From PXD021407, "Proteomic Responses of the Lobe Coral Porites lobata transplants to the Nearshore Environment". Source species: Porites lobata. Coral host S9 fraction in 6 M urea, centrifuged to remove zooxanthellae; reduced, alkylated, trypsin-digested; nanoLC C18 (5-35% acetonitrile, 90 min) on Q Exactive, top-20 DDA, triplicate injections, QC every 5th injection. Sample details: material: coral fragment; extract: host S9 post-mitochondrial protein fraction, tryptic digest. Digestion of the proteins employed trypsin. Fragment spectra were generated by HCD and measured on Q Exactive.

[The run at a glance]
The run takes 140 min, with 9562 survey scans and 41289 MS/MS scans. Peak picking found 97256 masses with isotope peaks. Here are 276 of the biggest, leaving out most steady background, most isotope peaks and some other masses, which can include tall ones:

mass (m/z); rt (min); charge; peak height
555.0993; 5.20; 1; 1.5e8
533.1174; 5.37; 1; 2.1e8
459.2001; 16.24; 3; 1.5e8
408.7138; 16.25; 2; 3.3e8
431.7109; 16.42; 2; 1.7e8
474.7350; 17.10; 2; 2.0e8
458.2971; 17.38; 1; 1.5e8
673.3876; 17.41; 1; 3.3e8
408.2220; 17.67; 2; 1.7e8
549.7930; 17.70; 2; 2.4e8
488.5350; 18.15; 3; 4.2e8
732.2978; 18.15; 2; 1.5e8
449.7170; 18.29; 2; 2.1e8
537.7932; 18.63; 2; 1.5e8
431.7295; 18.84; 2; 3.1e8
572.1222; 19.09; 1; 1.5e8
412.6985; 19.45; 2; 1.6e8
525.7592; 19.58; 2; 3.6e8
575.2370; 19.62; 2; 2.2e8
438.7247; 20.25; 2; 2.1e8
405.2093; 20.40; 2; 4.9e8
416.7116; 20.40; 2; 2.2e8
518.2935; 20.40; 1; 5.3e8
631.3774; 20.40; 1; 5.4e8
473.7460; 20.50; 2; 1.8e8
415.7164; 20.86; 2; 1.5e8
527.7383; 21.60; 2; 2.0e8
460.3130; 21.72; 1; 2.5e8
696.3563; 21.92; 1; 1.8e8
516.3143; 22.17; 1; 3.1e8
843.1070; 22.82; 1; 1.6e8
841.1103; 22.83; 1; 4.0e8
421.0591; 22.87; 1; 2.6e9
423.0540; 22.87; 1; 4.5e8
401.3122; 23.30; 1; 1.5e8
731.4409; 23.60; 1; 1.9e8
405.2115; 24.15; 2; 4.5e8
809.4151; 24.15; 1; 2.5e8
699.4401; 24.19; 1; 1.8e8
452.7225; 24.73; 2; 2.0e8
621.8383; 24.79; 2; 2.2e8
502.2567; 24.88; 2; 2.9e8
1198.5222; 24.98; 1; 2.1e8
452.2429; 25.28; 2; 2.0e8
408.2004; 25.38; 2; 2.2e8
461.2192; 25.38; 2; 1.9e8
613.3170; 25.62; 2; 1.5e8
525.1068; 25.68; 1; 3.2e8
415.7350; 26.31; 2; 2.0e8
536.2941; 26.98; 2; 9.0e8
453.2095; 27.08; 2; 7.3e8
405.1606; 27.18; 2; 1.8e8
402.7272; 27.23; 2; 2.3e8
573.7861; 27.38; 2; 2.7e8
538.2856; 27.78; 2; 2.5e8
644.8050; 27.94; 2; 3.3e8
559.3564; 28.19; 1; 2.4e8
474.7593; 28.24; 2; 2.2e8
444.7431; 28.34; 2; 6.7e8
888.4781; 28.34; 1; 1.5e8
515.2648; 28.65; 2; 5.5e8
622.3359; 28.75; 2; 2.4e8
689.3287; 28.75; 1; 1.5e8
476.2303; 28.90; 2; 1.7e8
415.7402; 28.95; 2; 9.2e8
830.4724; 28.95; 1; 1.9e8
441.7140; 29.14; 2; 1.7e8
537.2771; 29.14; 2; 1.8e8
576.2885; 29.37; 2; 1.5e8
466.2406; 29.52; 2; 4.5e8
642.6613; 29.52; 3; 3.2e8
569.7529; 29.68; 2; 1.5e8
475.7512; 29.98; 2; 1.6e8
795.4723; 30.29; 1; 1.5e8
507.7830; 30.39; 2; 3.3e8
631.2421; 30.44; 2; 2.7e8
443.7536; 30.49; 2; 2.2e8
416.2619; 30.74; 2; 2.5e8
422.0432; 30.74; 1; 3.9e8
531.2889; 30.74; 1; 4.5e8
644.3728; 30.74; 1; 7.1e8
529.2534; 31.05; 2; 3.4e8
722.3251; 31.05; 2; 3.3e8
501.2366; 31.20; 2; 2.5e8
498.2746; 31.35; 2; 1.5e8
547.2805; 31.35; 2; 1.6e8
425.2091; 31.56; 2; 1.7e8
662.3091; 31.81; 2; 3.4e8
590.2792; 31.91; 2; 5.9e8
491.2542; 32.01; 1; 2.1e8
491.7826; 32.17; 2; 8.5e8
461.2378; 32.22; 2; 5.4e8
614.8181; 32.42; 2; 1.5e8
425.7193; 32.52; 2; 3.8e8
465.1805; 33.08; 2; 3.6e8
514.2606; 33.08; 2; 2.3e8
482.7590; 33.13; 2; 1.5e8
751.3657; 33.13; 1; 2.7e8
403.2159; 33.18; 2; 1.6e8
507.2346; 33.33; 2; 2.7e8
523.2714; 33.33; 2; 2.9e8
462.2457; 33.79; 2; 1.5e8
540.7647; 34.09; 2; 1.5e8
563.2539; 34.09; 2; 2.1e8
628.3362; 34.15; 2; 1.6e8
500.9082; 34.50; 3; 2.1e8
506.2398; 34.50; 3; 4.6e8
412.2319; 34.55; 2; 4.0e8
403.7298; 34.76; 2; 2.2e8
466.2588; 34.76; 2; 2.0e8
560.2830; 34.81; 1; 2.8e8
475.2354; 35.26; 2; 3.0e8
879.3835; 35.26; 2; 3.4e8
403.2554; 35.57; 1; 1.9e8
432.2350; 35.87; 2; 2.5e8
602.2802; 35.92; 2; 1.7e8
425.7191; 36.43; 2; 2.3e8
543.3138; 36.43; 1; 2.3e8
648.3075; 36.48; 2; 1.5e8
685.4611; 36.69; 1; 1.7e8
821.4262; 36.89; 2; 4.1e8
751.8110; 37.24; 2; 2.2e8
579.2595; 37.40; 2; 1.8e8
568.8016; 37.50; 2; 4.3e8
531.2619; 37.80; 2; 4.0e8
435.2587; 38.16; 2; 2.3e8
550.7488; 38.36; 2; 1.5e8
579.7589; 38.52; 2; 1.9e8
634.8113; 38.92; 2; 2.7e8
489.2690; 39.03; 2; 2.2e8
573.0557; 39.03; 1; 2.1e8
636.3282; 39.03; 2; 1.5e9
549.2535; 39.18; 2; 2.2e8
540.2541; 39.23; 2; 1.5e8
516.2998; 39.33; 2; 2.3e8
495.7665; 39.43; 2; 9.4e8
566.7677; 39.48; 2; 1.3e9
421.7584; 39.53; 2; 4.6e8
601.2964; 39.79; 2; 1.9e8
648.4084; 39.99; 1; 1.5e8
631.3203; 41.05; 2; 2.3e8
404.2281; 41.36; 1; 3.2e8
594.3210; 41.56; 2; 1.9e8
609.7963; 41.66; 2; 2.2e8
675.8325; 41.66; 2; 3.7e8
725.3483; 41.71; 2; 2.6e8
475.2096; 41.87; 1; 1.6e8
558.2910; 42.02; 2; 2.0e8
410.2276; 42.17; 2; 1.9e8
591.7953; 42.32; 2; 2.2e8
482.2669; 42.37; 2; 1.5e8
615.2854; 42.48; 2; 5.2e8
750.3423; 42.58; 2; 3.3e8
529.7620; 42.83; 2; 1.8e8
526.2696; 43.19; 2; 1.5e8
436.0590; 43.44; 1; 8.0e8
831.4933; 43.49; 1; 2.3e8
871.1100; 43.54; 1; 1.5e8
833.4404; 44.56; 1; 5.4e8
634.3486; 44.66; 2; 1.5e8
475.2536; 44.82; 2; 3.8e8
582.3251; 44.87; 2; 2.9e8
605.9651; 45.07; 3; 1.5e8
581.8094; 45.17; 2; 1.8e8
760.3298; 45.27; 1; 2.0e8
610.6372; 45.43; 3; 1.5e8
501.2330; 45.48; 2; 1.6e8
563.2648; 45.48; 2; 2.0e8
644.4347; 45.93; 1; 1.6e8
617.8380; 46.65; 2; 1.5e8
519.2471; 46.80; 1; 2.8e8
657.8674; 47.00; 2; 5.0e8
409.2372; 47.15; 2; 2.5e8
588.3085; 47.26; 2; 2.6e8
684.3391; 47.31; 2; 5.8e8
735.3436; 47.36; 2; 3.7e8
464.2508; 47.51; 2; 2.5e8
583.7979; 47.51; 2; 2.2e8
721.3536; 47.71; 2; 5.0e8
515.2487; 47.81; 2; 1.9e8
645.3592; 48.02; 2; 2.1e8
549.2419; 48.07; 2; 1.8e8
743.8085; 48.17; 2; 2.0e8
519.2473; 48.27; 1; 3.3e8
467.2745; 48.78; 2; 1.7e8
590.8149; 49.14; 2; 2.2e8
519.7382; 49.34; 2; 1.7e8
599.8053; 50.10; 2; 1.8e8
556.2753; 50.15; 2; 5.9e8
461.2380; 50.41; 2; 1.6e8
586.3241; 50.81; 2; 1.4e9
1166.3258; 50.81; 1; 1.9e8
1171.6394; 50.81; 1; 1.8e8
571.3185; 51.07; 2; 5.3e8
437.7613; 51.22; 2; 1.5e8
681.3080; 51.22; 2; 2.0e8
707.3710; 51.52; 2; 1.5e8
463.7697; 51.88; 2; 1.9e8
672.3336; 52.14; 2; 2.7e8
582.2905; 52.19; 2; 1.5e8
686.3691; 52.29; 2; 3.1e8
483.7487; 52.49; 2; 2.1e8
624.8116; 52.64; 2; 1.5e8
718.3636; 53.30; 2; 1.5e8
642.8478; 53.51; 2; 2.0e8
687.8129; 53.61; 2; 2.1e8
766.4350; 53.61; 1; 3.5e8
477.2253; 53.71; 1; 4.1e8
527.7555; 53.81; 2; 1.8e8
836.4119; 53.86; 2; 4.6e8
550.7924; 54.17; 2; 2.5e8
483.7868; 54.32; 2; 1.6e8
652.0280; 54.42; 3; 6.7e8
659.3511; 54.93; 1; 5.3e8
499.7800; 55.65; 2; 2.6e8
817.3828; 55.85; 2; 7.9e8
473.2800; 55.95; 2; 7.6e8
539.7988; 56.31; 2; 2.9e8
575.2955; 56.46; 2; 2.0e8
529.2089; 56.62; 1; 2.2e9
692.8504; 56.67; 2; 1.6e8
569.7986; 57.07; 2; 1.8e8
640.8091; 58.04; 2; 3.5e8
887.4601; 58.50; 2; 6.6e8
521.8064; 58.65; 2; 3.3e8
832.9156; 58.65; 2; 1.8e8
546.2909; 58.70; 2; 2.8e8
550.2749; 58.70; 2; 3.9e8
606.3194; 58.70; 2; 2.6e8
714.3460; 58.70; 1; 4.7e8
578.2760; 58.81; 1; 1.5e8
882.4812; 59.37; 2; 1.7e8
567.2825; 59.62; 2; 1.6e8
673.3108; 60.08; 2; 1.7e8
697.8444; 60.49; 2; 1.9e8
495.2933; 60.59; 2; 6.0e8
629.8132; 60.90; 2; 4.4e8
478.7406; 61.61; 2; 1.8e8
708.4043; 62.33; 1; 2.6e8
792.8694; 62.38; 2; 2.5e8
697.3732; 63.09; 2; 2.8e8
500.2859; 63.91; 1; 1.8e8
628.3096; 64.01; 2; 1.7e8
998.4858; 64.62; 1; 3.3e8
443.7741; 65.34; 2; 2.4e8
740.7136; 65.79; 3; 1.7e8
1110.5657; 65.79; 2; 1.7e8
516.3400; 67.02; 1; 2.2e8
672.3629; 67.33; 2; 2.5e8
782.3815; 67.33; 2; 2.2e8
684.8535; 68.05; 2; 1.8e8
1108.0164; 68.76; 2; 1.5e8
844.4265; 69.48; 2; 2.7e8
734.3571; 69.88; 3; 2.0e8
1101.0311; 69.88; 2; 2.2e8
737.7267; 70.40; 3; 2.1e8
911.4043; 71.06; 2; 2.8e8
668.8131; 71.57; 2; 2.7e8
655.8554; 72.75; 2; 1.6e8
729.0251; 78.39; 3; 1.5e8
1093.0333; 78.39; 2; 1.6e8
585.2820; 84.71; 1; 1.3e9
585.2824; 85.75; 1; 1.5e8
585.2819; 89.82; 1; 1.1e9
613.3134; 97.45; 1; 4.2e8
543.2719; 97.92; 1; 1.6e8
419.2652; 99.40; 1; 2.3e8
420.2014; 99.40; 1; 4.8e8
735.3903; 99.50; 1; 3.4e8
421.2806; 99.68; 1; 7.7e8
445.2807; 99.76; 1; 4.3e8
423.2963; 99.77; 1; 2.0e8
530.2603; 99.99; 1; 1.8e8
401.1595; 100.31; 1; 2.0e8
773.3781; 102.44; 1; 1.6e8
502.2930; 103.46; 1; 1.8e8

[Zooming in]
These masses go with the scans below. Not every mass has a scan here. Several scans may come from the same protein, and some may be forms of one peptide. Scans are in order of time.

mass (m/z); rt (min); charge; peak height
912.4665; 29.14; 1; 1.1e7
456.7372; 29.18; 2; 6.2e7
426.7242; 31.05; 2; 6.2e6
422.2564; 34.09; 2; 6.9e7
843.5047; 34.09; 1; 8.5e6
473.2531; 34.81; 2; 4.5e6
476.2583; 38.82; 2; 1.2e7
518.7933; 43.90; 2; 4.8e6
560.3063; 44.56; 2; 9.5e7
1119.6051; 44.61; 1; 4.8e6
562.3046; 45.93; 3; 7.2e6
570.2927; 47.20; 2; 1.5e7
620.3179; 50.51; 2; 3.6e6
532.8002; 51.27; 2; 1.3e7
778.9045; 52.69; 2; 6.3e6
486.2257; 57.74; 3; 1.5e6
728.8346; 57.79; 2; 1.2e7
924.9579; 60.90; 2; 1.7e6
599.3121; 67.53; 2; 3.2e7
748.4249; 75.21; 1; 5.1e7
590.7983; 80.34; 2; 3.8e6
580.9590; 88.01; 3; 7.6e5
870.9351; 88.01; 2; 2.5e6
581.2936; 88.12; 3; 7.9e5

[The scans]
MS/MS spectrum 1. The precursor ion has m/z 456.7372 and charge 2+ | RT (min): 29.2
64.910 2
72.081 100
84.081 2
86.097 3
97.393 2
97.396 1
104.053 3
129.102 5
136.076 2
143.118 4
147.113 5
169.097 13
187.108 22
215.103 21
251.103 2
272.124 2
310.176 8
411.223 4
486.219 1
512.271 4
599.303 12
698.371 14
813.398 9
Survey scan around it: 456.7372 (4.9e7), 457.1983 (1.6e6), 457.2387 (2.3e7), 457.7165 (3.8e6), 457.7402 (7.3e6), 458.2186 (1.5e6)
Identified fragments:
y1+ +K 147.113
y2+ +Y 310.176
y3+ +T 411.223
y4+ +T 512.271
y5+ +S 599.303
y6+ +V 698.371
y7+ +D 813.398
b2+ +VD 215.103
y1-H2O+ 129.102
a2+ 187.108
immonium V 72.081
immonium K-NH3 84.081
immonium Y 136.076
Sequences that fit: {"VDVSTTYK": "99%"}

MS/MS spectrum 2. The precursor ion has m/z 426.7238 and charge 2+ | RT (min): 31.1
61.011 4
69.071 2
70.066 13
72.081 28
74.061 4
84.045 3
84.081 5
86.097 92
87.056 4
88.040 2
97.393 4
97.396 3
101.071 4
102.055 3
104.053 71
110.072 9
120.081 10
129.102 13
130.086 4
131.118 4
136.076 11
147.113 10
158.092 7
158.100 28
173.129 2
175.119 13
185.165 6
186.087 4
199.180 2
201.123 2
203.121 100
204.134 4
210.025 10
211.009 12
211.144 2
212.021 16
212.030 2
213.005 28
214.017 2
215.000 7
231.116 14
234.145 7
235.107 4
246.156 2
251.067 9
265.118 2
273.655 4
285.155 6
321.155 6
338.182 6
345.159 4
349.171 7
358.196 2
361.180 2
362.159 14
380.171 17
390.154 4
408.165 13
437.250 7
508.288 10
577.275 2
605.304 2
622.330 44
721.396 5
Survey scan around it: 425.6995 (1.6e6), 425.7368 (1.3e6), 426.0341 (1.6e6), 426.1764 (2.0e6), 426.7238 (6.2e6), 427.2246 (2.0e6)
Identified fragments:
y1+ +R 175.119
y2+ +Y 338.182
y3+ +V 437.250
y4+ +A 508.288
y5+ +N 622.330
y6+ +V 721.396
b2+ +MV 231.116
b3+ +N 345.159
y1-NH3+ 158.092
y2-NH3+ 321.155
y5-NH3+ 605.304
a2+ 203.121
internal NA 186.087
internal VNA 285.155
immonium V 72.081
immonium N 87.056
immonium M 104.053
immonium Y 136.076
Sequences that fit: {"MVNAVYR": "99%"}

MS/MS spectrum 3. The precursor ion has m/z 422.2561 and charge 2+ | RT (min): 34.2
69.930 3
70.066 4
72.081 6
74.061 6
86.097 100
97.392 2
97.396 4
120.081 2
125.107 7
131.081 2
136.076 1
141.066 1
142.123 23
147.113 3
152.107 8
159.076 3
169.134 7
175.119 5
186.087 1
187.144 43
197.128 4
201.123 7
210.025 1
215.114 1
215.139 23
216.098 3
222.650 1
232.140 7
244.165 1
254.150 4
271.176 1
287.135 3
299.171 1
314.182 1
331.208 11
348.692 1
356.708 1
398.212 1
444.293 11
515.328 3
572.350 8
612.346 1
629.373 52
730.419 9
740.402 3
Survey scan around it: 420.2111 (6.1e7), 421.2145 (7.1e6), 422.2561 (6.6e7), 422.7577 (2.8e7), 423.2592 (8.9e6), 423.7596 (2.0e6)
Identified fragments:
y1+ +R 175.119
y2+ +G 232.140
y3+ +V 331.208
y4+ +L 444.293
y4++ 222.650
y5+ +A 515.328
y6+ +G 572.350
y7+ +G 629.373
y8+ +T 730.419
b2+ +LT 215.139
y2-NH3+ 215.114
y3-NH3+ 314.182
y7-NH3+ 612.346
y8-H2O++ 356.708
b2-H2O+ 197.128
b3-H2O+ 254.150
a2+ 187.144
a3+ 244.165
internal TG-CO 131.081
internal TG-H2O 141.066
internal TG 159.076
internal GGA 186.087
internal TGG 216.098
internal TGGA 287.135
internal GGAL 299.171
immonium V 72.081
immonium T 74.061
immonium L/I 86.097
Sequences that fit: {"LTGGALVGR": "99%"}

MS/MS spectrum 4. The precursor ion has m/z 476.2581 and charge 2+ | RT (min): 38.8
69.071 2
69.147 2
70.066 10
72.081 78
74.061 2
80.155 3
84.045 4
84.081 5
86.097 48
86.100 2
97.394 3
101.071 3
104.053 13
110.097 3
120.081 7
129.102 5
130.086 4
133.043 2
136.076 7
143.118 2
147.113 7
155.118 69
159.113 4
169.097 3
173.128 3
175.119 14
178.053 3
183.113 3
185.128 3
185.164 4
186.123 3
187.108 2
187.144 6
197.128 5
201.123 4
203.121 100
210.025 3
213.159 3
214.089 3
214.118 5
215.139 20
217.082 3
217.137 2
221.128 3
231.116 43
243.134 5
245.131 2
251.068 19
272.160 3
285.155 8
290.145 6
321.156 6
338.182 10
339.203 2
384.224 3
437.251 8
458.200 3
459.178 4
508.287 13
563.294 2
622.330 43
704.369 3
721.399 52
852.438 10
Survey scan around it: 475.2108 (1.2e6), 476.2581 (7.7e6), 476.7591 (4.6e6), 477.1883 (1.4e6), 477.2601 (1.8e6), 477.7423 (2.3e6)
Against scan 2, this peptide measures about 99.07 Da heavier. Shared peaks include that scan's y1+, y2+, y3+, y4+, y5+ and y6+.
Identified fragments:
y1+ +R 175.119
y2+ +Y 338.182
y3+ +V 437.251
y4+ +A 508.287
y5+ +N 622.330
y6+ +V 721.399
y7+ +M 852.438
b2+ +VM 231.116
y2-NH3+ 321.156
y6-NH3+ 704.369
a2+ 203.121
internal VN-CO 186.123
internal VN 214.118
internal VNA 285.155
internal VNAV 384.224
immonium V 72.081
immonium M 104.053
immonium Y 136.076
Sequences that fit: {"VMVNAVYR": "99%"}

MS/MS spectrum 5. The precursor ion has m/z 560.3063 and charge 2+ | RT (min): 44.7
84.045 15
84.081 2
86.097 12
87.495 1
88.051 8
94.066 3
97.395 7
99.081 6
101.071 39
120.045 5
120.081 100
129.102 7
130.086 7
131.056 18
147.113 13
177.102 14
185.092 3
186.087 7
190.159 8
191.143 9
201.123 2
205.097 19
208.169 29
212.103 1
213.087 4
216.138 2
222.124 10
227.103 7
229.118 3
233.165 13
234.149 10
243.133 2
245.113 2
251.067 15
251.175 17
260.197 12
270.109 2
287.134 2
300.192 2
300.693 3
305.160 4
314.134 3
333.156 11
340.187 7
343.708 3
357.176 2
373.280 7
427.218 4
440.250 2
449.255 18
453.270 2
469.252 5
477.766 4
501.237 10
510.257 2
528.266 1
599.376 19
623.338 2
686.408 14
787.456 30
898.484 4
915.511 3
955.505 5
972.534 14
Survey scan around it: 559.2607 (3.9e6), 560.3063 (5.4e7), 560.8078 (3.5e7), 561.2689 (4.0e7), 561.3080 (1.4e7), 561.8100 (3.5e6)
Identified fragments:
y1+ +K 147.113
y2+ +L 260.197
y3+ +I 373.280
y5+ +PE 599.376
y5++ 300.192
y6+ +S 686.408
y6++ 343.708
y7+ +T 787.456
y8+ +Q 915.511
y9+ +G 972.534
b2+ +FG 205.097
b3+ +Q 333.156
y1-H2O+ 129.102
y1-NH3+ 130.086
y8-NH3+ 898.484
y8-H2O++ 449.255
y9-H2O++ 477.766
a2+ 177.102
a3+ 305.160
internal SP 185.092
internal GQ 186.087
internal PE 227.103
internal EI 243.133
internal GQT 287.134
internal SPE 314.134
internal PEI 340.187
internal SPEI 427.218
internal PEIL 453.270
immonium E-H2O 84.045
immonium K-NH3 84.081
immonium L/I 86.097
immonium Q 101.071
immonium F 120.081
Sequences that fit: {"FGQTSPEILK": "99%"}

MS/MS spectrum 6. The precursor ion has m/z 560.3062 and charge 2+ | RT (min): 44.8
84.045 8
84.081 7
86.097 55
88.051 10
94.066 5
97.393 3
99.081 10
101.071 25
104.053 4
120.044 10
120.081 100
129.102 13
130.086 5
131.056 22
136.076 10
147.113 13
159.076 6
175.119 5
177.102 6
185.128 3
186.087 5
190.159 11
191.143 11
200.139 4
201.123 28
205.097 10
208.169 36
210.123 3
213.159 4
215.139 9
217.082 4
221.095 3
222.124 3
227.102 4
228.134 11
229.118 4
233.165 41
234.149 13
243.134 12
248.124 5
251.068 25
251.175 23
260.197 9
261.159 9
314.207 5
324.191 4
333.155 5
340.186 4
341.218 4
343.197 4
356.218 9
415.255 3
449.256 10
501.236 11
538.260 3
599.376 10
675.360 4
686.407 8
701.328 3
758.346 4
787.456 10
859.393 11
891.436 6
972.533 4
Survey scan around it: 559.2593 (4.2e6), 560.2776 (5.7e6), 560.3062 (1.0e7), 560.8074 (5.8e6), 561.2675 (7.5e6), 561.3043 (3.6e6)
The same precursor as scan 5 and at about the same time. Shared peaks include scan 5's b2+, b3+, y1+, y2+, y5+, y6+, y7+ and y9+.
Identified fragments:
y1+ +K 147.113
y2+ +L 260.197
y5+ +PEI 599.376
y6+ +S 686.407
y7+ +T 787.456
y9+ +GQ 972.533
b2+ +FG 205.097
b3+ +Q 333.155
y1-H2O+ 129.102
y1-NH3+ 130.086
y8-H2O++ 449.256
a2+ 177.102
internal PEI 340.186
internal EIL 356.218
immonium E-H2O 84.045
immonium K-NH3 84.081
immonium L/I 86.097
immonium Q 101.071
immonium F 120.081
Sequences that fit: {"FGQTSPEILK": "99%"}

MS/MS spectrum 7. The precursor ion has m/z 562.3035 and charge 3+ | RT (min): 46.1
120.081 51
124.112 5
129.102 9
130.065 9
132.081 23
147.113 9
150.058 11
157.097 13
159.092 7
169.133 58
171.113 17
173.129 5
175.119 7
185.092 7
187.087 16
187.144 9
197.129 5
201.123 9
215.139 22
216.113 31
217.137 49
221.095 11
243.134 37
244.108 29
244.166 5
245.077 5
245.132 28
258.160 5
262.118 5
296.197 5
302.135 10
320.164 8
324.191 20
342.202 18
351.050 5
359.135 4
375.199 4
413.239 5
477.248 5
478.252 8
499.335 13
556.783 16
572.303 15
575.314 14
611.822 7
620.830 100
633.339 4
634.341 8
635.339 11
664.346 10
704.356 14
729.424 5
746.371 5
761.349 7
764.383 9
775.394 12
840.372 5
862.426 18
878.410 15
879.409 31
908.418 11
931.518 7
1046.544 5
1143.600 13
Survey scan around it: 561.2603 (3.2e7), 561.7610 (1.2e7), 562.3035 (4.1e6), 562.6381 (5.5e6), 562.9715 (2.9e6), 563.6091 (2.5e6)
Identified fragments:
y1+ +K 147.113
y4+ +PVR 499.335
y6+ +TE 729.424
y8+ +TT 931.518
y9+ +D 1046.544
y10+ +P 1143.600
y10++ 572.303
y11++ +P 620.830
y12++ +S 664.346
b2+ +LM 245.132
y1-H2O+ 129.102
y11-H2O++ 611.822
a2+ 217.137
Sequences that fit: {"LMLSPPDTTTEPVRK": "99%"}

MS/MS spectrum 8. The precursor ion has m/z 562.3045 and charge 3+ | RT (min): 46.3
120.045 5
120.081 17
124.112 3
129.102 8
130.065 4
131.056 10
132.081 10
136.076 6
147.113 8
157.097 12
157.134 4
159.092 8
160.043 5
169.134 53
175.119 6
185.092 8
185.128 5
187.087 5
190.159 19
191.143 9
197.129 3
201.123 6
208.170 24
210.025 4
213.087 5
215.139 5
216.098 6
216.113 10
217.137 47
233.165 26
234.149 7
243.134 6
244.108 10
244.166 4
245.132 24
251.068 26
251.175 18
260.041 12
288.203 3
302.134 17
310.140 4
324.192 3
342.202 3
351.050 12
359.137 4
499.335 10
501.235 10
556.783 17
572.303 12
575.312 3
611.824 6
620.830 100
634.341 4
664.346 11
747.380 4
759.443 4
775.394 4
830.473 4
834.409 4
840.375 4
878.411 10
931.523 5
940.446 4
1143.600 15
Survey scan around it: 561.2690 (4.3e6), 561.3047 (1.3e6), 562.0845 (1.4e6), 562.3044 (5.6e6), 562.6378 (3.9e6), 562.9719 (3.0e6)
Same precursor as scan 7 and at about the same time. Shared peaks include that scan's b2+, y1+, y4+, y8+, y10+, y10++, y11++ and y12++.
Identified fragments:
y1+ +K 147.113
y4+ +PVR 499.335
y7+ +TTE 830.473
y8+ +T 931.523
y10+ +PD 1143.600
y10++ 572.303
y11++ +P 620.830
y12++ +S 664.346
b2+ +LM 245.132
y1-H2O+ 129.102
y11-H2O++ 611.824
a2+ 217.137
internal PPD 310.140
Sequences that fit: {"LMLSPPDTTTEPVRK": "99%"}

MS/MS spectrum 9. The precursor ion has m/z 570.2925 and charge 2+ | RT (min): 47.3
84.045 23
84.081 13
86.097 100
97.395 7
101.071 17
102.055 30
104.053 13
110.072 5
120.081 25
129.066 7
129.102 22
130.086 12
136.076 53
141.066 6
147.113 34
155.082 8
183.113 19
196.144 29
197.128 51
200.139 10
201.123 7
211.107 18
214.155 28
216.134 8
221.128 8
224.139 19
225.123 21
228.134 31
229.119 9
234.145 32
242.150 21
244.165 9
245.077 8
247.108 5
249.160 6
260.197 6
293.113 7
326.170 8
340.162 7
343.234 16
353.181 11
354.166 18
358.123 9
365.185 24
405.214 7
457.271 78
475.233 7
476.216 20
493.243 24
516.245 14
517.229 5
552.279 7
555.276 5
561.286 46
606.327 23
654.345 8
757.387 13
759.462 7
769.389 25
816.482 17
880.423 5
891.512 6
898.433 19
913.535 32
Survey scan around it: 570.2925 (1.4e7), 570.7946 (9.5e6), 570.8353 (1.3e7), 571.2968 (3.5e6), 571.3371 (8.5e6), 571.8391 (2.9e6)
Identified fragments:
y1+ +K 147.113
y2+ +S 234.145
y3+ +M 365.185
y4+ +Q 493.243
y5+ +I 606.327
y6+ +Y 769.389
y7+ +E 898.433
b2+ +QL 242.150
y1-H2O+ 129.102
y1-NH3+ 130.086
y2-H2O+ 216.134
y4-H2O+ 475.233
y4-NH3+ 476.216
y7-H2O+ 880.423
b2-H2O+ 224.139
b2-NH3+ 225.123
b3-H2O+ 353.181
b3-NH3+ 354.166
b4-H2O+ 516.245
b4-NH3+ 517.229
b6-H2O+ 757.387
a1+ 101.071
a2+ 214.155
precursor-H2O++ 561.286
internal EY 293.113
internal YIQ 405.214
immonium E-H2O 84.045
immonium K-NH3 84.081
immonium L/I 86.097
immonium E 102.055
immonium M 104.053
immonium Y 136.076
Sequences that fit: {"QLEYIQMSK": "99%"}

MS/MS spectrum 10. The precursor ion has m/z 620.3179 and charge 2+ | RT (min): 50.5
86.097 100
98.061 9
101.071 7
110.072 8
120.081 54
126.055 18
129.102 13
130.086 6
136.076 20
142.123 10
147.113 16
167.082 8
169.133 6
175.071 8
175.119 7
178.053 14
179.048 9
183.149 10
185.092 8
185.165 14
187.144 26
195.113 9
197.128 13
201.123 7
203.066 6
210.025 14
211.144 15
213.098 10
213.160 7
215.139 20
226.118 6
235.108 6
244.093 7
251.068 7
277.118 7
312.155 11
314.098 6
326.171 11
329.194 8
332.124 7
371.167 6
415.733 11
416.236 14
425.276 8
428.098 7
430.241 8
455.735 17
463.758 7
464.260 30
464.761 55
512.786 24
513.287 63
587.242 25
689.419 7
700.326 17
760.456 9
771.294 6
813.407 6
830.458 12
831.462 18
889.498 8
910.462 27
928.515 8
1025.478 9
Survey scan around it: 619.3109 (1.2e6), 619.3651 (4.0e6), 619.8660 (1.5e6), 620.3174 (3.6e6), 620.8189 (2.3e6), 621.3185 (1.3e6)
Identified fragments:
y2+ +HG 213.098
y4+ +AS 371.167
y6+ +SE 587.242
y7+ +I 700.326
y8+ +L 813.407
y9+ +P 910.462
y9++ 455.735
b2+ +IT 215.139
b2-H2O+ 197.128
b3-H2O+ 312.155
a2+ 187.144
internal DPL 326.171
immonium L/I 86.097
immonium H 110.072
Sequences that fit: {"ITDPLISEASHG": "90%"}

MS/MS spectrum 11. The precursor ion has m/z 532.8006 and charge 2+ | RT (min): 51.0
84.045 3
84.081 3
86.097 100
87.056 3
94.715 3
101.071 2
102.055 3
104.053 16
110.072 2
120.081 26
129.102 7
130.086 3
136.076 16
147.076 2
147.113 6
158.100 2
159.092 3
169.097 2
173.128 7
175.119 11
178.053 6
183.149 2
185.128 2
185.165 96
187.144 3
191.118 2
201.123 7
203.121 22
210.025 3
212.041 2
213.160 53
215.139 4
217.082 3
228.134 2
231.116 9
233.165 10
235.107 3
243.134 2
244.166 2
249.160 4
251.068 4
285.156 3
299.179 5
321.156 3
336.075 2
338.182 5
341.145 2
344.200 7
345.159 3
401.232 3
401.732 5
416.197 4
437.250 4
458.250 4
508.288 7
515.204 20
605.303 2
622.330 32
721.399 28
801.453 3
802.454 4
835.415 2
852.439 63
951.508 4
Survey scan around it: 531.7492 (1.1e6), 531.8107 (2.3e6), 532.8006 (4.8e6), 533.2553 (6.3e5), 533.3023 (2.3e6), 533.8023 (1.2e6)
Against scan 4, the neutral mass is about 113.09 Da heavier. The peaks in common include that scan's y1+, y2+, y3+, y4+, y5+, y6+ and y7+. Moved by the same mass: scan 4's b2+ to 344.200 (b3+ here).
Identified fragments:
y1+ +R 175.119
y2+ +Y 338.182
y3+ +V 437.250
y4+ +A 508.288
y5+ +N 622.330
y6+ +V 721.399
y7+ +M 852.439
y8+ +V 951.508
b2+ +LV 213.160
b3+ +M 344.200
y2-NH3+ 321.156
y5-NH3+ 605.303
y7-NH3+ 835.415
a2+ 185.165
internal VM-CO 203.121
internal VM 231.116
internal VNA 285.156
internal MVN 345.159
internal MVNA 416.197
immonium L/I 86.097
immonium N 87.056
immonium M 104.053
immonium Y 136.076
Sequences that fit: {"LVMVNAVYR": "99%"}

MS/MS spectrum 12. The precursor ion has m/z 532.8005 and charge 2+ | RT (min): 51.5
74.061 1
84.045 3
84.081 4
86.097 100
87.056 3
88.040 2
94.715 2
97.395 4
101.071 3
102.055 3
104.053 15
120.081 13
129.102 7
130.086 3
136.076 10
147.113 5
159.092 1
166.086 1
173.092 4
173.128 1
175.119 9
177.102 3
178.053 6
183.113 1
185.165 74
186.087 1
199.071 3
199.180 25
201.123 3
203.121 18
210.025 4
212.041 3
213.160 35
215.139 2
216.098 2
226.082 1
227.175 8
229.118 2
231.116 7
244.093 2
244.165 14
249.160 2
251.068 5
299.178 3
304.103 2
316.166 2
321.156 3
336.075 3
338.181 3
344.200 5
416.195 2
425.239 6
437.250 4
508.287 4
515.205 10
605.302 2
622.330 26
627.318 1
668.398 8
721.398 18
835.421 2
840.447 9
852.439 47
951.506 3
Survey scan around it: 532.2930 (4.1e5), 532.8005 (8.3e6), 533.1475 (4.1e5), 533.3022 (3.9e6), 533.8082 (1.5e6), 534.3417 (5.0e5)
The same precursor as scan 11 and at about the same time. Shared peaks include that scan's y1+, y2+, y3+, y4+, y5+, y6+, y7+ and y8+.
Identified fragments:
y1+ +R 175.119
y2+ +Y 338.181
y3+ +V 437.250
y4+ +A 508.287
y5+ +N 622.330
y6+ +V 721.398
y7+ +M 852.439
y8+ +V 951.506
b2+ +LV 213.160
b3+ +M 344.200
y2-NH3+ 321.156
y5-NH3+ 605.302
a2+ 185.165
internal NA 186.087
internal VM-CO 203.121
internal VM 231.116
internal MVNA 416.195
immonium L/I 86.097
immonium N 87.056
immonium M 104.053
immonium Y 136.076
Sequences that fit: {"LVMVNAVYR": "99%"}

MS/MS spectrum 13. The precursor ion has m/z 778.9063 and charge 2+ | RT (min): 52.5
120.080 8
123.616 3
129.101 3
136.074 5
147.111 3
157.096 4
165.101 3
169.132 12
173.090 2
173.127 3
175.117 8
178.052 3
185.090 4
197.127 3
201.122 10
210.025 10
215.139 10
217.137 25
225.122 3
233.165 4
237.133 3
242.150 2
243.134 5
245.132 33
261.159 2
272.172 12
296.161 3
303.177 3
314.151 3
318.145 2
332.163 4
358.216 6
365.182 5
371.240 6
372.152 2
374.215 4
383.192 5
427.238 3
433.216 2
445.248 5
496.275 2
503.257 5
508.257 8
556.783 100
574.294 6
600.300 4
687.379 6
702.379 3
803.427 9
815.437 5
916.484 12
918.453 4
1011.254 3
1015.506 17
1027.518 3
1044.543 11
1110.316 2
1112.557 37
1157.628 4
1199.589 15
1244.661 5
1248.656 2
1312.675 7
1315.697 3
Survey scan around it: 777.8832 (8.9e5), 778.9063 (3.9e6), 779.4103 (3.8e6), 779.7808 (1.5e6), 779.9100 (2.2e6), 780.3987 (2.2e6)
Relative to scan 7, the neutral mass is about 128.09 Da lighter. The peaks in common include that scan's b2+. Moved by the same mass, divided by the ion's charge: scan 7's y4+ to 371.240 (y3+ here), y8+ to 803.427 (y7+ here), y9+ to 918.453 (y8+ here), y10+ to 1015.506 (y9+ here), y10++ to 508.257 (y9++ here).
Identified fragments:
y1+ +R 175.117
y3+ +PV 371.240
y6+ +TTE 702.379
y7+ +T 803.427
y8+ +D 918.453
y9+ +P 1015.506
y9++ 508.257
y10+ +P 1112.557
y10++ 556.783
y11+ +S 1199.589
y11++ 600.300
y12+ +L 1312.675
b2+ +LM 245.132
b3+ +L 358.216
b4+ +S 445.248
b4-H2O+ 427.238
a2+ 217.137
internal SP-CO 157.096
internal PV-CO 169.132
internal LS-CO 173.127
internal SP 185.090
internal PV 197.127
internal LS 201.122
internal MLS-H2O 314.151
internal MLS 332.163
Sequences that fit: {"LMLSPPDTTTEPVR": "98%"}

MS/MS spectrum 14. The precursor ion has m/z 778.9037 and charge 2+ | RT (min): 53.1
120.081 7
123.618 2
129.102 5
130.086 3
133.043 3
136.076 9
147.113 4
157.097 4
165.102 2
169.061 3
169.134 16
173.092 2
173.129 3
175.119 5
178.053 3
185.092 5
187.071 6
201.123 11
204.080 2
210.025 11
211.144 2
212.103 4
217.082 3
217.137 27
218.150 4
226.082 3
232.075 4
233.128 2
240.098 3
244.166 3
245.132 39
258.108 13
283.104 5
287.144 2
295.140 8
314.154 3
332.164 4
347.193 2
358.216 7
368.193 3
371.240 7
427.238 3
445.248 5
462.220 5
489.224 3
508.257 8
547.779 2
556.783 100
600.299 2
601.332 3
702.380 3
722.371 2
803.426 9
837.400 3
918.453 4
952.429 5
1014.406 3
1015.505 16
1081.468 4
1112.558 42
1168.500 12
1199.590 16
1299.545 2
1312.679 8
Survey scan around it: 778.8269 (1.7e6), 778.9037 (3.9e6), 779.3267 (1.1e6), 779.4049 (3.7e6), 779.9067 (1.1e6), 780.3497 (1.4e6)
Same precursor as scan 13. The peaks in common include scan 13's y8+, y9+, y9++, y10+, y10++, y11+, y11++ and y12+.
Identified fragments:
y1+ +R 175.119
y3+ +PV 371.240
y5+ +TE 601.332
y6+ +T 702.380
y7+ +T 803.426
y8+ +D 918.453
y9+ +P 1015.505
y9++ 508.257
y10+ +P 1112.558
y10++ 556.783
y11+ +S 1199.590
y11++ 600.299
y12+ +L 1312.679
b2+ +LM 245.132
b3+ +L 358.216
b4+ +S 445.248
y10-H2O++ 547.779
b4-H2O+ 427.238
a2+ 217.137
internal SP-CO 157.097
internal LS-CO 173.129
internal SP 185.092
internal LS 201.123
internal DT 217.082
internal MLS-H2O 314.154
internal MLS 332.164
Sequences that fit: {"LMLSPPDTTTEPVR": "99%"}

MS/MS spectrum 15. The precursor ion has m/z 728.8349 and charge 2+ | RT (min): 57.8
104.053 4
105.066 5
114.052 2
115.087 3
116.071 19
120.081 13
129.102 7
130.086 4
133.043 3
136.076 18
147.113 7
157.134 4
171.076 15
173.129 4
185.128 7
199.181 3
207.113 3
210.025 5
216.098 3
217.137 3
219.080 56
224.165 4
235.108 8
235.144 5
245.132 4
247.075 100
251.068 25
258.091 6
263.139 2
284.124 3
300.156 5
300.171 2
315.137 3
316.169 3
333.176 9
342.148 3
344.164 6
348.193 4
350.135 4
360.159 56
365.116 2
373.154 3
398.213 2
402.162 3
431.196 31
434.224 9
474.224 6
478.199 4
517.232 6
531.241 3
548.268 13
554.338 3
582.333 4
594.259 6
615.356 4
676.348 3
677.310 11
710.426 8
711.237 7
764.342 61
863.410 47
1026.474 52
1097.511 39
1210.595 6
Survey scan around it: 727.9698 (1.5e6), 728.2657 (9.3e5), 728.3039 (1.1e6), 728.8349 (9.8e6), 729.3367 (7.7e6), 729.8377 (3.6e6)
Identified fragments:
y1+ +K 147.113
y3+ +GE 333.176
y4+ +T 434.224
y5+ +N 548.268
y6+ +E 677.310
y7+ +S 764.342
y8+ +V 863.410
y9+ +Y 1026.474
y10+ +A 1097.511
y11+ +L 1210.595
b2+ +DM 247.075
b3+ +L 360.159
b4+ +A 431.196
b5+ +Y 594.259
y1-H2O+ 129.102
y1-NH3+ 130.086
y5-NH3+ 531.241
b3-H2O+ 342.148
a2+ 219.080
internal LA-CO 157.134
internal LA 185.128
internal AY-CO 207.113
internal NT 216.098
internal ML-CO 217.137
internal AY 235.108
internal YV-CO 235.144
internal ML 245.132
internal YV 263.139
internal MLA 316.169
internal LAY 348.193
internal ENTG 402.162
immonium M 104.053
immonium Y 136.076
Sequences that fit: {"DMLAYVSENTGEK": "99%"}

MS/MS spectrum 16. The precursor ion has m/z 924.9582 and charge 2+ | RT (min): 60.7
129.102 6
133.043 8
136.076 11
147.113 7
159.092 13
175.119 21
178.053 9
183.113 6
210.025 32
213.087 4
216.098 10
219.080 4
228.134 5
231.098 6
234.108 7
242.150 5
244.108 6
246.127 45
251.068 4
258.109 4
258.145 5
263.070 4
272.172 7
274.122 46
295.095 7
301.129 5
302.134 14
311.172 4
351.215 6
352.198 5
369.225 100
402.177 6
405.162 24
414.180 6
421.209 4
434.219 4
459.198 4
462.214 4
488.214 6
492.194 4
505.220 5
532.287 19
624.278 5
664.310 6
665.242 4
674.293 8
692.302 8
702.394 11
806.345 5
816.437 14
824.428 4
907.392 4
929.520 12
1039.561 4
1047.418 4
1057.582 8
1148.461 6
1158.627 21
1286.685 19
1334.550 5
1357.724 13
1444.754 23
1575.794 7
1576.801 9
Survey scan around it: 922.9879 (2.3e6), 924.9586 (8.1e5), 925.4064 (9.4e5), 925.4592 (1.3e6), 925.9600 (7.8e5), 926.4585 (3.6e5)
Identified fragments:
y1+ +R 175.119
y2+ +P 272.172
y3+ +P 369.225
y4+ +Y 532.287
y6+ +GL 702.394
y7+ +N 816.437
y8+ +L 929.520
y9+ +Q 1057.582
y10+ +T 1158.627
y11+ +Q 1286.685
y12+ +A 1357.724
y13+ +S 1444.754
y14+ +M 1575.794
b2+ +C[Carbamidomethyl]L 274.122
b3+ +M 405.162
b4+ +S 492.194
y3-H2O+ 351.215
y3-NH3+ 352.198
a1+ 133.043
a2+ 246.127
internal MS 219.080
internal LN 228.134
internal QL 242.150
immonium Y 136.076
y14+ isotope 1576.801
Sequences that fit: {"C[Carbamidomethyl]LMSAQTQLNGLYPPR": "99%"}

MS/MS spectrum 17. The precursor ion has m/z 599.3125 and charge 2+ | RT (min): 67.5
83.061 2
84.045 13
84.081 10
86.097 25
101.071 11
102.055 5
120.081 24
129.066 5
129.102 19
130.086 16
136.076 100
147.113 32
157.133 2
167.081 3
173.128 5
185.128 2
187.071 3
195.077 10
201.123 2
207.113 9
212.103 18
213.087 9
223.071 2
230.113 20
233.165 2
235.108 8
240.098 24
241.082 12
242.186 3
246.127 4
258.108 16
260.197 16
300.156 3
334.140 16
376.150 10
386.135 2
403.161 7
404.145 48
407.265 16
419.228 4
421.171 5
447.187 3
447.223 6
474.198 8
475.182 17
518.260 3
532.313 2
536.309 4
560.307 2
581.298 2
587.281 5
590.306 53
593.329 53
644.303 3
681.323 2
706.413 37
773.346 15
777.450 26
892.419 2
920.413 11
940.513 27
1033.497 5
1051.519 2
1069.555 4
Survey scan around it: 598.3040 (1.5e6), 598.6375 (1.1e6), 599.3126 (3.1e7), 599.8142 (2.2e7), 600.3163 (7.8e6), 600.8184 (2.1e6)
Identified fragments:
y1+ +K 147.113
y2+ +L 260.197
y3+ +F 407.265
y4+ +E 536.309
y5+ +G 593.329
y6+ +L 706.413
y7+ +A 777.450
y8+ +Y 940.513
y9+ +E 1069.555
b2+ +QE 258.108
b3+ +Y 421.171
y1-H2O+ 129.102
y1-NH3+ 130.086
y2-H2O+ 242.186
b2-H2O+ 240.098
b2-NH3+ 241.082
b3-H2O+ 403.161
b3-NH3+ 404.145
b4-H2O+ 474.198
b4-NH3+ 475.182
b5-H2O+ 587.281
b6-H2O+ 644.303
b7-H2O+ 773.346
b8-H2O+ 920.413
b9-H2O+ 1033.497
a1+ 101.071
a2+ 230.113
precursor-H2O++ 590.306
internal AL-CO 157.133
internal AL 185.128
internal GE 187.071
internal YA-CO 207.113
internal YA 235.108
internal LGE 300.156
internal GEF 334.140
internal LGEF 447.223
immonium E-H2O 84.045
immonium K-NH3 84.081
immonium L/I 86.097
immonium E 102.055
immonium F 120.081
immonium Y 136.076
Sequences that fit: {"QEYALGEFLK": "99%"}

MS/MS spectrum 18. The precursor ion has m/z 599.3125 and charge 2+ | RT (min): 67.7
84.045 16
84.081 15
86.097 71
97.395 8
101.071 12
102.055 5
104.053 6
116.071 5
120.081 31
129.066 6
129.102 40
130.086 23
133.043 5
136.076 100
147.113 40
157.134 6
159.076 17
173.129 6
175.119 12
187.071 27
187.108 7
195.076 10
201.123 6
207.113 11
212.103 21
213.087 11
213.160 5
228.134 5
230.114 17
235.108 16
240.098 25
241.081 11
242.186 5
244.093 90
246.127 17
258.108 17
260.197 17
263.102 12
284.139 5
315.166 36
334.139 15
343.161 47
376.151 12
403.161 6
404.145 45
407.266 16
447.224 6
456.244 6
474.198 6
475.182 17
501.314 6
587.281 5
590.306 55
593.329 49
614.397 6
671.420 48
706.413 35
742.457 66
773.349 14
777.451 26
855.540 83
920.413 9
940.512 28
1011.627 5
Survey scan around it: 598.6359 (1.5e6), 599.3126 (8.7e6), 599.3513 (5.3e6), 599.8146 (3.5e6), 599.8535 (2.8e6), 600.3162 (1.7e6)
Same precursor as scan 17 and at about the same time. Recurring here: scan 17's b2+, y1+, y2+, y3+, y5+, y6+, y7+ and y8+.
Identified fragments:
y1+ +K 147.113
y2+ +L 260.197
y3+ +F 407.266
y5+ +GE 593.329
y6+ +L 706.413
y7+ +A 777.451
y8+ +Y 940.512
b2+ +QE 258.108
y1-H2O+ 129.102
y1-NH3+ 130.086
y2-H2O+ 242.186
b2-H2O+ 240.098
b2-NH3+ 241.081
b3-H2O+ 403.161
b3-NH3+ 404.145
b4-H2O+ 474.198
b4-NH3+ 475.182
b5-H2O+ 587.281
b7-H2O+ 773.349
b8-H2O+ 920.413
a1+ 101.071
a2+ 230.114
precursor-H2O++ 590.306
internal YA-CO 207.113
internal YA 235.108
internal GEF 334.139
internal LGEF 447.224
immonium E-H2O 84.045
immonium K-NH3 84.081
immonium L/I 86.097
immonium E 102.055
immonium F 120.081
immonium Y 136.076
Sequences that fit: {"QEYALGEFLK": "99%"}
Probably mixed in: DAGVIAGLNVLR (2+), giving y1+ 175.119, b2+ 187.071, b3+ 244.093, b4+ 343.161, b5+ 456.244, y4+ 501.314, y5+ 614.397, y6+ 671.420, y7+ 742.457, y8+ 855.540, y10+ 1011.627

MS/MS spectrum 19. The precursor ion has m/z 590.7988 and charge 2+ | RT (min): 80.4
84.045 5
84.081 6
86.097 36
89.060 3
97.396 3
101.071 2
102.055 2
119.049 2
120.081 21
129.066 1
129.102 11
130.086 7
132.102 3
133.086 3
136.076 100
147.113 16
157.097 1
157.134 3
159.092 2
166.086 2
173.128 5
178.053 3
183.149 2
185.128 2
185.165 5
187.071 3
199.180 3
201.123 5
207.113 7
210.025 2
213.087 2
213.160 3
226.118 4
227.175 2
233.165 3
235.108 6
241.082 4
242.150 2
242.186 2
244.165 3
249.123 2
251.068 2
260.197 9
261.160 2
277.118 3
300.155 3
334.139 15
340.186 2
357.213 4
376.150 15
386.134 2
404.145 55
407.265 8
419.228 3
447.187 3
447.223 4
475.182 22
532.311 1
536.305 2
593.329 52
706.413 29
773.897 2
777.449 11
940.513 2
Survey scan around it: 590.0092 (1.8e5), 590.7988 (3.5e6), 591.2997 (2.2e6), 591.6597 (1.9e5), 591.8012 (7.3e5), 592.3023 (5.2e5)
Relative to scan 17, the neutral mass is about 17.03 Da lighter. The peaks in common include scan 17's y1+, y2+, y3+, y4+, y5+, y6+, y7+ and y8+. Shifted by that mass: scan 17's b2+ to 241.082, b3+ to 404.145.
Identified fragments:
y1+ +K 147.113
y2+ +L 260.197
y3+ +F 407.265
y4+ +E 536.305
y5+ +G 593.329
y6+ +L 706.413
y7+ +A 777.449
y8+ +Y 940.513
b2+ +[Gln->pyro-Glu]-QE 241.082
b3+ +Y 404.145
b4+ +A 475.182
y1-H2O+ 129.102
y1-NH3+ 130.086
y2-H2O+ 242.186
b3-H2O+ 386.134
a1+ 84.045
a2+ 213.087
a3+ 376.150
a4+ 447.187
internal AL-CO 157.134
internal AL 185.128
internal GE 187.071
internal YA-CO 207.113
internal FL-CO 233.165
internal YA 235.108
internal ALG 242.150
internal EF-CO 249.123
internal FL 261.160
internal EF 277.118
internal LGE 300.155
internal GEF 334.139
internal LGEF 447.223
immonium K-NH3 84.081
immonium L/I 86.097
immonium Q 101.071
immonium E 102.055
immonium F 120.081
immonium Y 136.076
Sequences that fit: {"[Gln->pyro-Glu]-QEYALGEFLK": "99%"}

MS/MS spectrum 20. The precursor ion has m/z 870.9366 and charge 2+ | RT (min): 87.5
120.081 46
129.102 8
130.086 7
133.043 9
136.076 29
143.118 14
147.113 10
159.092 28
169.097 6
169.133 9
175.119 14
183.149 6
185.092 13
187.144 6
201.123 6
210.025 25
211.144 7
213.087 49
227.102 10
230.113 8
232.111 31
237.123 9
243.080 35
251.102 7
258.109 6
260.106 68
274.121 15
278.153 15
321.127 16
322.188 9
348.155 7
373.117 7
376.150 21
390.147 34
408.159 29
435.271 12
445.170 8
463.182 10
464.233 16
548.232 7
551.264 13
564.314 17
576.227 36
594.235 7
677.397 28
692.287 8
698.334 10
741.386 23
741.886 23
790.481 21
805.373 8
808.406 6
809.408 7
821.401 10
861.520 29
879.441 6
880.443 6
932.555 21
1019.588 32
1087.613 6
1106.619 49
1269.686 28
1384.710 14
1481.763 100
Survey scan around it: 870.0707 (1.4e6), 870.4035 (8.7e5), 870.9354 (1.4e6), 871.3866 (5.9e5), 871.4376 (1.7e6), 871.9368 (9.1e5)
Identified fragments:
y1+ +R 175.119
y2+ +F 322.188
y3+ +L 435.271
y4+ +E 564.314
y5+ +L 677.397
y6+ +I 790.481
y7+ +A 861.520
y8+ +A 932.555
y9+ +S 1019.588
y10+ +S 1106.619
y11+ +Y 1269.686
y12+ +D 1384.710
y13+ +P 1481.763
y13++ 741.386
y14++ +C[Carbamidomethyl] 821.401
b2+ +VC[Carbamidomethyl] 260.106
a2+ 232.111
internal PD-CO 185.092
internal PD 213.087
internal SAA 230.113
internal YS 251.102
internal C[Carbamidomethyl]PD 373.117
internal PDY 376.150
internal PDYS 463.182
immonium F 120.081
immonium C(cam) 133.043
immonium Y 136.076
y13++ isotope 741.886
Sequences that fit: {"VC[Carbamidomethyl]PDYSSAAILELFR": "99%"}

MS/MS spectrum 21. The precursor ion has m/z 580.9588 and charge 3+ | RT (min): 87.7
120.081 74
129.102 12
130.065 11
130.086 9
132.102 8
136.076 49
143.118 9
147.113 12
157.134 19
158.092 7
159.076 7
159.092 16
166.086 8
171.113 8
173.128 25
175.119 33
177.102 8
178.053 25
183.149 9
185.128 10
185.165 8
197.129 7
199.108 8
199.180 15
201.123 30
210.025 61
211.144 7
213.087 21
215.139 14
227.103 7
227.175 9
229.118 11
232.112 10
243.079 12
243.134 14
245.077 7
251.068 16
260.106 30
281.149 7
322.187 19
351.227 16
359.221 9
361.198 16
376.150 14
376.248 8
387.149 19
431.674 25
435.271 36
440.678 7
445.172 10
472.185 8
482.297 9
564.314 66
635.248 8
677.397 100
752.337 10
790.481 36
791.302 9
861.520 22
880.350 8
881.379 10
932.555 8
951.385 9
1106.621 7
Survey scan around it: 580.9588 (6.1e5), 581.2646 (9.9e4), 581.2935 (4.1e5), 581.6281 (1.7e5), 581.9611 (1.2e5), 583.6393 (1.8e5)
Same neutral mass as scan 20, at another charge and at about the same time. Recurring here: scan 20's y2+, y3+, y4+, y5+, y6+, y7+, y8+ and y10+.
Identified fragments:
y1+ +R 175.119
y2+ +F 322.187
y3+ +L 435.271
y4+ +E 564.314
y5+ +L 677.397
y6+ +I 790.481
y7+ +A 861.520
y8+ +A 932.555
y10+ +SS 1106.621
b2+ +VC[Carbamidomethyl] 260.106
b4+ +PD 472.185
b5+ +Y 635.248
b8+ +SSA 880.350
b9+ +A 951.385
y1-NH3+ 158.092
b7-H2O+ 791.302
a2+ 232.112
internal AI-CO 157.134
internal SA 159.076
internal AI 185.128
internal IL-CO 199.180
internal PD 213.087
internal LE-CO 215.139
internal IL 227.175
internal LE 243.134
internal PDY 376.150
immonium F 120.081
immonium Y 136.076
Sequences that fit: {"VC[Carbamidomethyl]PDYSSAAILELFR": "99%"}

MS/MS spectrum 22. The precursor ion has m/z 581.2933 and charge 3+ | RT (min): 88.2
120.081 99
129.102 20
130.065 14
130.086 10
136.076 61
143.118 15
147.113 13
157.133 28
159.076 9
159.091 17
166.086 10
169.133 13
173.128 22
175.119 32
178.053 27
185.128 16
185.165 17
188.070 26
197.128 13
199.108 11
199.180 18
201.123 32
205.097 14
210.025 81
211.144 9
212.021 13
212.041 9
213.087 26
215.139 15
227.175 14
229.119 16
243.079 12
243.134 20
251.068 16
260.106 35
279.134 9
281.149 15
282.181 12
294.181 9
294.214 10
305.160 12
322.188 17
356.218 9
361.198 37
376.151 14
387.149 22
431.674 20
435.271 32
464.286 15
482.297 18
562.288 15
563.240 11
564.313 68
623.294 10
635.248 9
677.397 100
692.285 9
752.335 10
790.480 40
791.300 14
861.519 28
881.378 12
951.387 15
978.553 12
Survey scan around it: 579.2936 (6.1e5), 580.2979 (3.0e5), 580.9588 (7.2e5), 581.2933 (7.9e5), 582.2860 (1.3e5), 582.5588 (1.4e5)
Identified fragments:
y1+ +R 175.119
y2+ +F 322.188
y3+ +L 435.271
y4+ +E 564.313
y5+ +L 677.397
y6+ +I 790.480
y7+ +A 861.519
b2+ +VC[Carbamidomethyl] 260.106
b5+ +PDY 635.248
b9+ 951.387
y2-NH3+ 305.160
b7-H2O+ 791.300
internal ILE 356.218
internal PDY 376.151
immonium F 120.081
immonium Y 136.076
Sequences that fit: {"VC[Carbamidomethyl]PDYSSAAILELFR with an M+1 precursor": "99%"}

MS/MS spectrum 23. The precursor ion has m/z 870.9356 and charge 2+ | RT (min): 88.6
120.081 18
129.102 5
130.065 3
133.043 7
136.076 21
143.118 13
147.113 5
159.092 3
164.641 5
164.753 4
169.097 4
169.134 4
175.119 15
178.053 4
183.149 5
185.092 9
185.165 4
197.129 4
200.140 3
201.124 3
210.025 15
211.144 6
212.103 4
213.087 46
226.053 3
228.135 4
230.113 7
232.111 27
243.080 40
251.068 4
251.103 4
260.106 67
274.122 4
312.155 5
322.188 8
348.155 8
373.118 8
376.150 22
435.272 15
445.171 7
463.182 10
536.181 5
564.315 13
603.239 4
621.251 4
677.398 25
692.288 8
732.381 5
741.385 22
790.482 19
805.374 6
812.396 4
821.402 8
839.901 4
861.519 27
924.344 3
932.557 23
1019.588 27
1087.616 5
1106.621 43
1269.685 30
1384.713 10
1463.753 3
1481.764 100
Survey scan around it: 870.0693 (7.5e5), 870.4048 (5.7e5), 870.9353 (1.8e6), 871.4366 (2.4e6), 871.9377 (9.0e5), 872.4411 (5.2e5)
The same precursor as scan 20. The peaks in common include that scan's y8+, y9+, y10+, y11+, y12+, y13+, y13++ and y14++.
Identified fragments:
y1+ +R 175.119
y2+ +F 322.188
y3+ +L 435.272
y4+ +E 564.315
y5+ +L 677.398
y6+ +I 790.482
y7+ +A 861.519
y8+ +A 932.557
y9+ +S 1019.588
y10+ +S 1106.621
y11+ +Y 1269.685
y12+ +D 1384.713
y13+ +P 1481.764
y13++ 741.385
y14++ +C[Carbamidomethyl] 821.402
b2+ +VC[Carbamidomethyl] 260.106
y13-H2O+ 1463.753
y13-H2O++ 732.381
y14-H2O++ 812.396
a2+ 232.111
internal PD-CO 185.092
internal SAA-H2O 212.103
internal PD 213.087
internal SAA 230.113
internal YS 251.103
internal C[Carbamidomethyl]PD 373.118
internal PDY 376.150
internal PDYS 463.182
internal C[Carbamidomethyl]PDY 536.181
internal PDYSSA 621.251
immonium F 120.081
immonium C(cam) 133.043
immonium Y 136.076
Sequences that fit: {"VC[Carbamidomethyl]PDYSSAAILELFR": "99%"}

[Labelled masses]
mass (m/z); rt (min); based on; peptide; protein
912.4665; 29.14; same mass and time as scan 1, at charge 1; VDVSTTYK; acid phosphatase (A0ABN8R7T8)
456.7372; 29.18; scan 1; VDVSTTYK; acid phosphatase (A0ABN8R7T8)
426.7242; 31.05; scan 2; MVNAVYR; acid phosphatase (A0ABN8R7T8)
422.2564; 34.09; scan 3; LTGGALVGR; acid phosphatase (A0ABN8R7T8)
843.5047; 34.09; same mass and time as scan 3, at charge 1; LTGGALVGR; acid phosphatase (A0ABN8R7T8)
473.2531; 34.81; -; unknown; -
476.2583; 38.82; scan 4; VMVNAVYR; acid phosphatase (A0ABN8R7T8)
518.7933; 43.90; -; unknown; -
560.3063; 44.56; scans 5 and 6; FGQTSPEILK; acid phosphatase (A0ABN8R7T8)
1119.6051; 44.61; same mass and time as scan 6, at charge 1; FGQTSPEILK; acid phosphatase (A0ABN8R7T8)
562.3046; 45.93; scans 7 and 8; LMLSPPDTTTEPVRK; acid phosphatase (A0ABN8R7T8)
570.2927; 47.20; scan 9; QLEYIQMSK; acid phosphatase (A0ABN8R7T8)
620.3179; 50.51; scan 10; ITDPLISEASHG; acid phosphatase (A0ABN8R7T8)
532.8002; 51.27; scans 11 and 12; LVMVNAVYR; acid phosphatase (A0ABN8R7T8)
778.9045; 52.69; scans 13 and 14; LMLSPPDTTTEPVR; acid phosphatase (A0ABN8R7T8)
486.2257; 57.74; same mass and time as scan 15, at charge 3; DMLAYVSENTGEK; acid phosphatase (A0ABN8R7T8)
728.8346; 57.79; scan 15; DMLAYVSENTGEK; acid phosphatase (A0ABN8R7T8)
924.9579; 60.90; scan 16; C[Carbamidomethyl]LMSAQTQLNGLYPPR; acid phosphatase (A0ABN8R7T8)
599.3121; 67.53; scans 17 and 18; QEYALGEFLK; acid phosphatase (A0ABN8R7T8)
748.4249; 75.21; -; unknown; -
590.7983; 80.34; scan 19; [Gln->pyro-Glu]-QEYALGEFLK; acid phosphatase (A0ABN8R7T8)
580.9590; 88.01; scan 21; VC[Carbamidomethyl]PDYSSAAILELFR; acid phosphatase (A0ABN8R7T8)
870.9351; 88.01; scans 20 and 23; VC[Carbamidomethyl]PDYSSAAILELFR; acid phosphatase (A0ABN8R7T8)
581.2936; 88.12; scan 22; VC[Carbamidomethyl]PDYSSAAILELFR with an M+1 precursor; acid phosphatase (A0ABN8R7T8)

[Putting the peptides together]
- Scans 1, 2, 3, 4, 5, 6, 7, 8, 9, 10, 11, 12, 13, 14, 15, 16, 17, 18, 19, 20, 21, 22 and 23: 14 peptides of acid phosphatase (PLOB_00014427, A0ABN8R7T8). These scans cover residues 34-42, 76-85, 114-129, 176-184, 188-220, 256-264, 271-285, 309-323 and 341-350 of its 496 residues.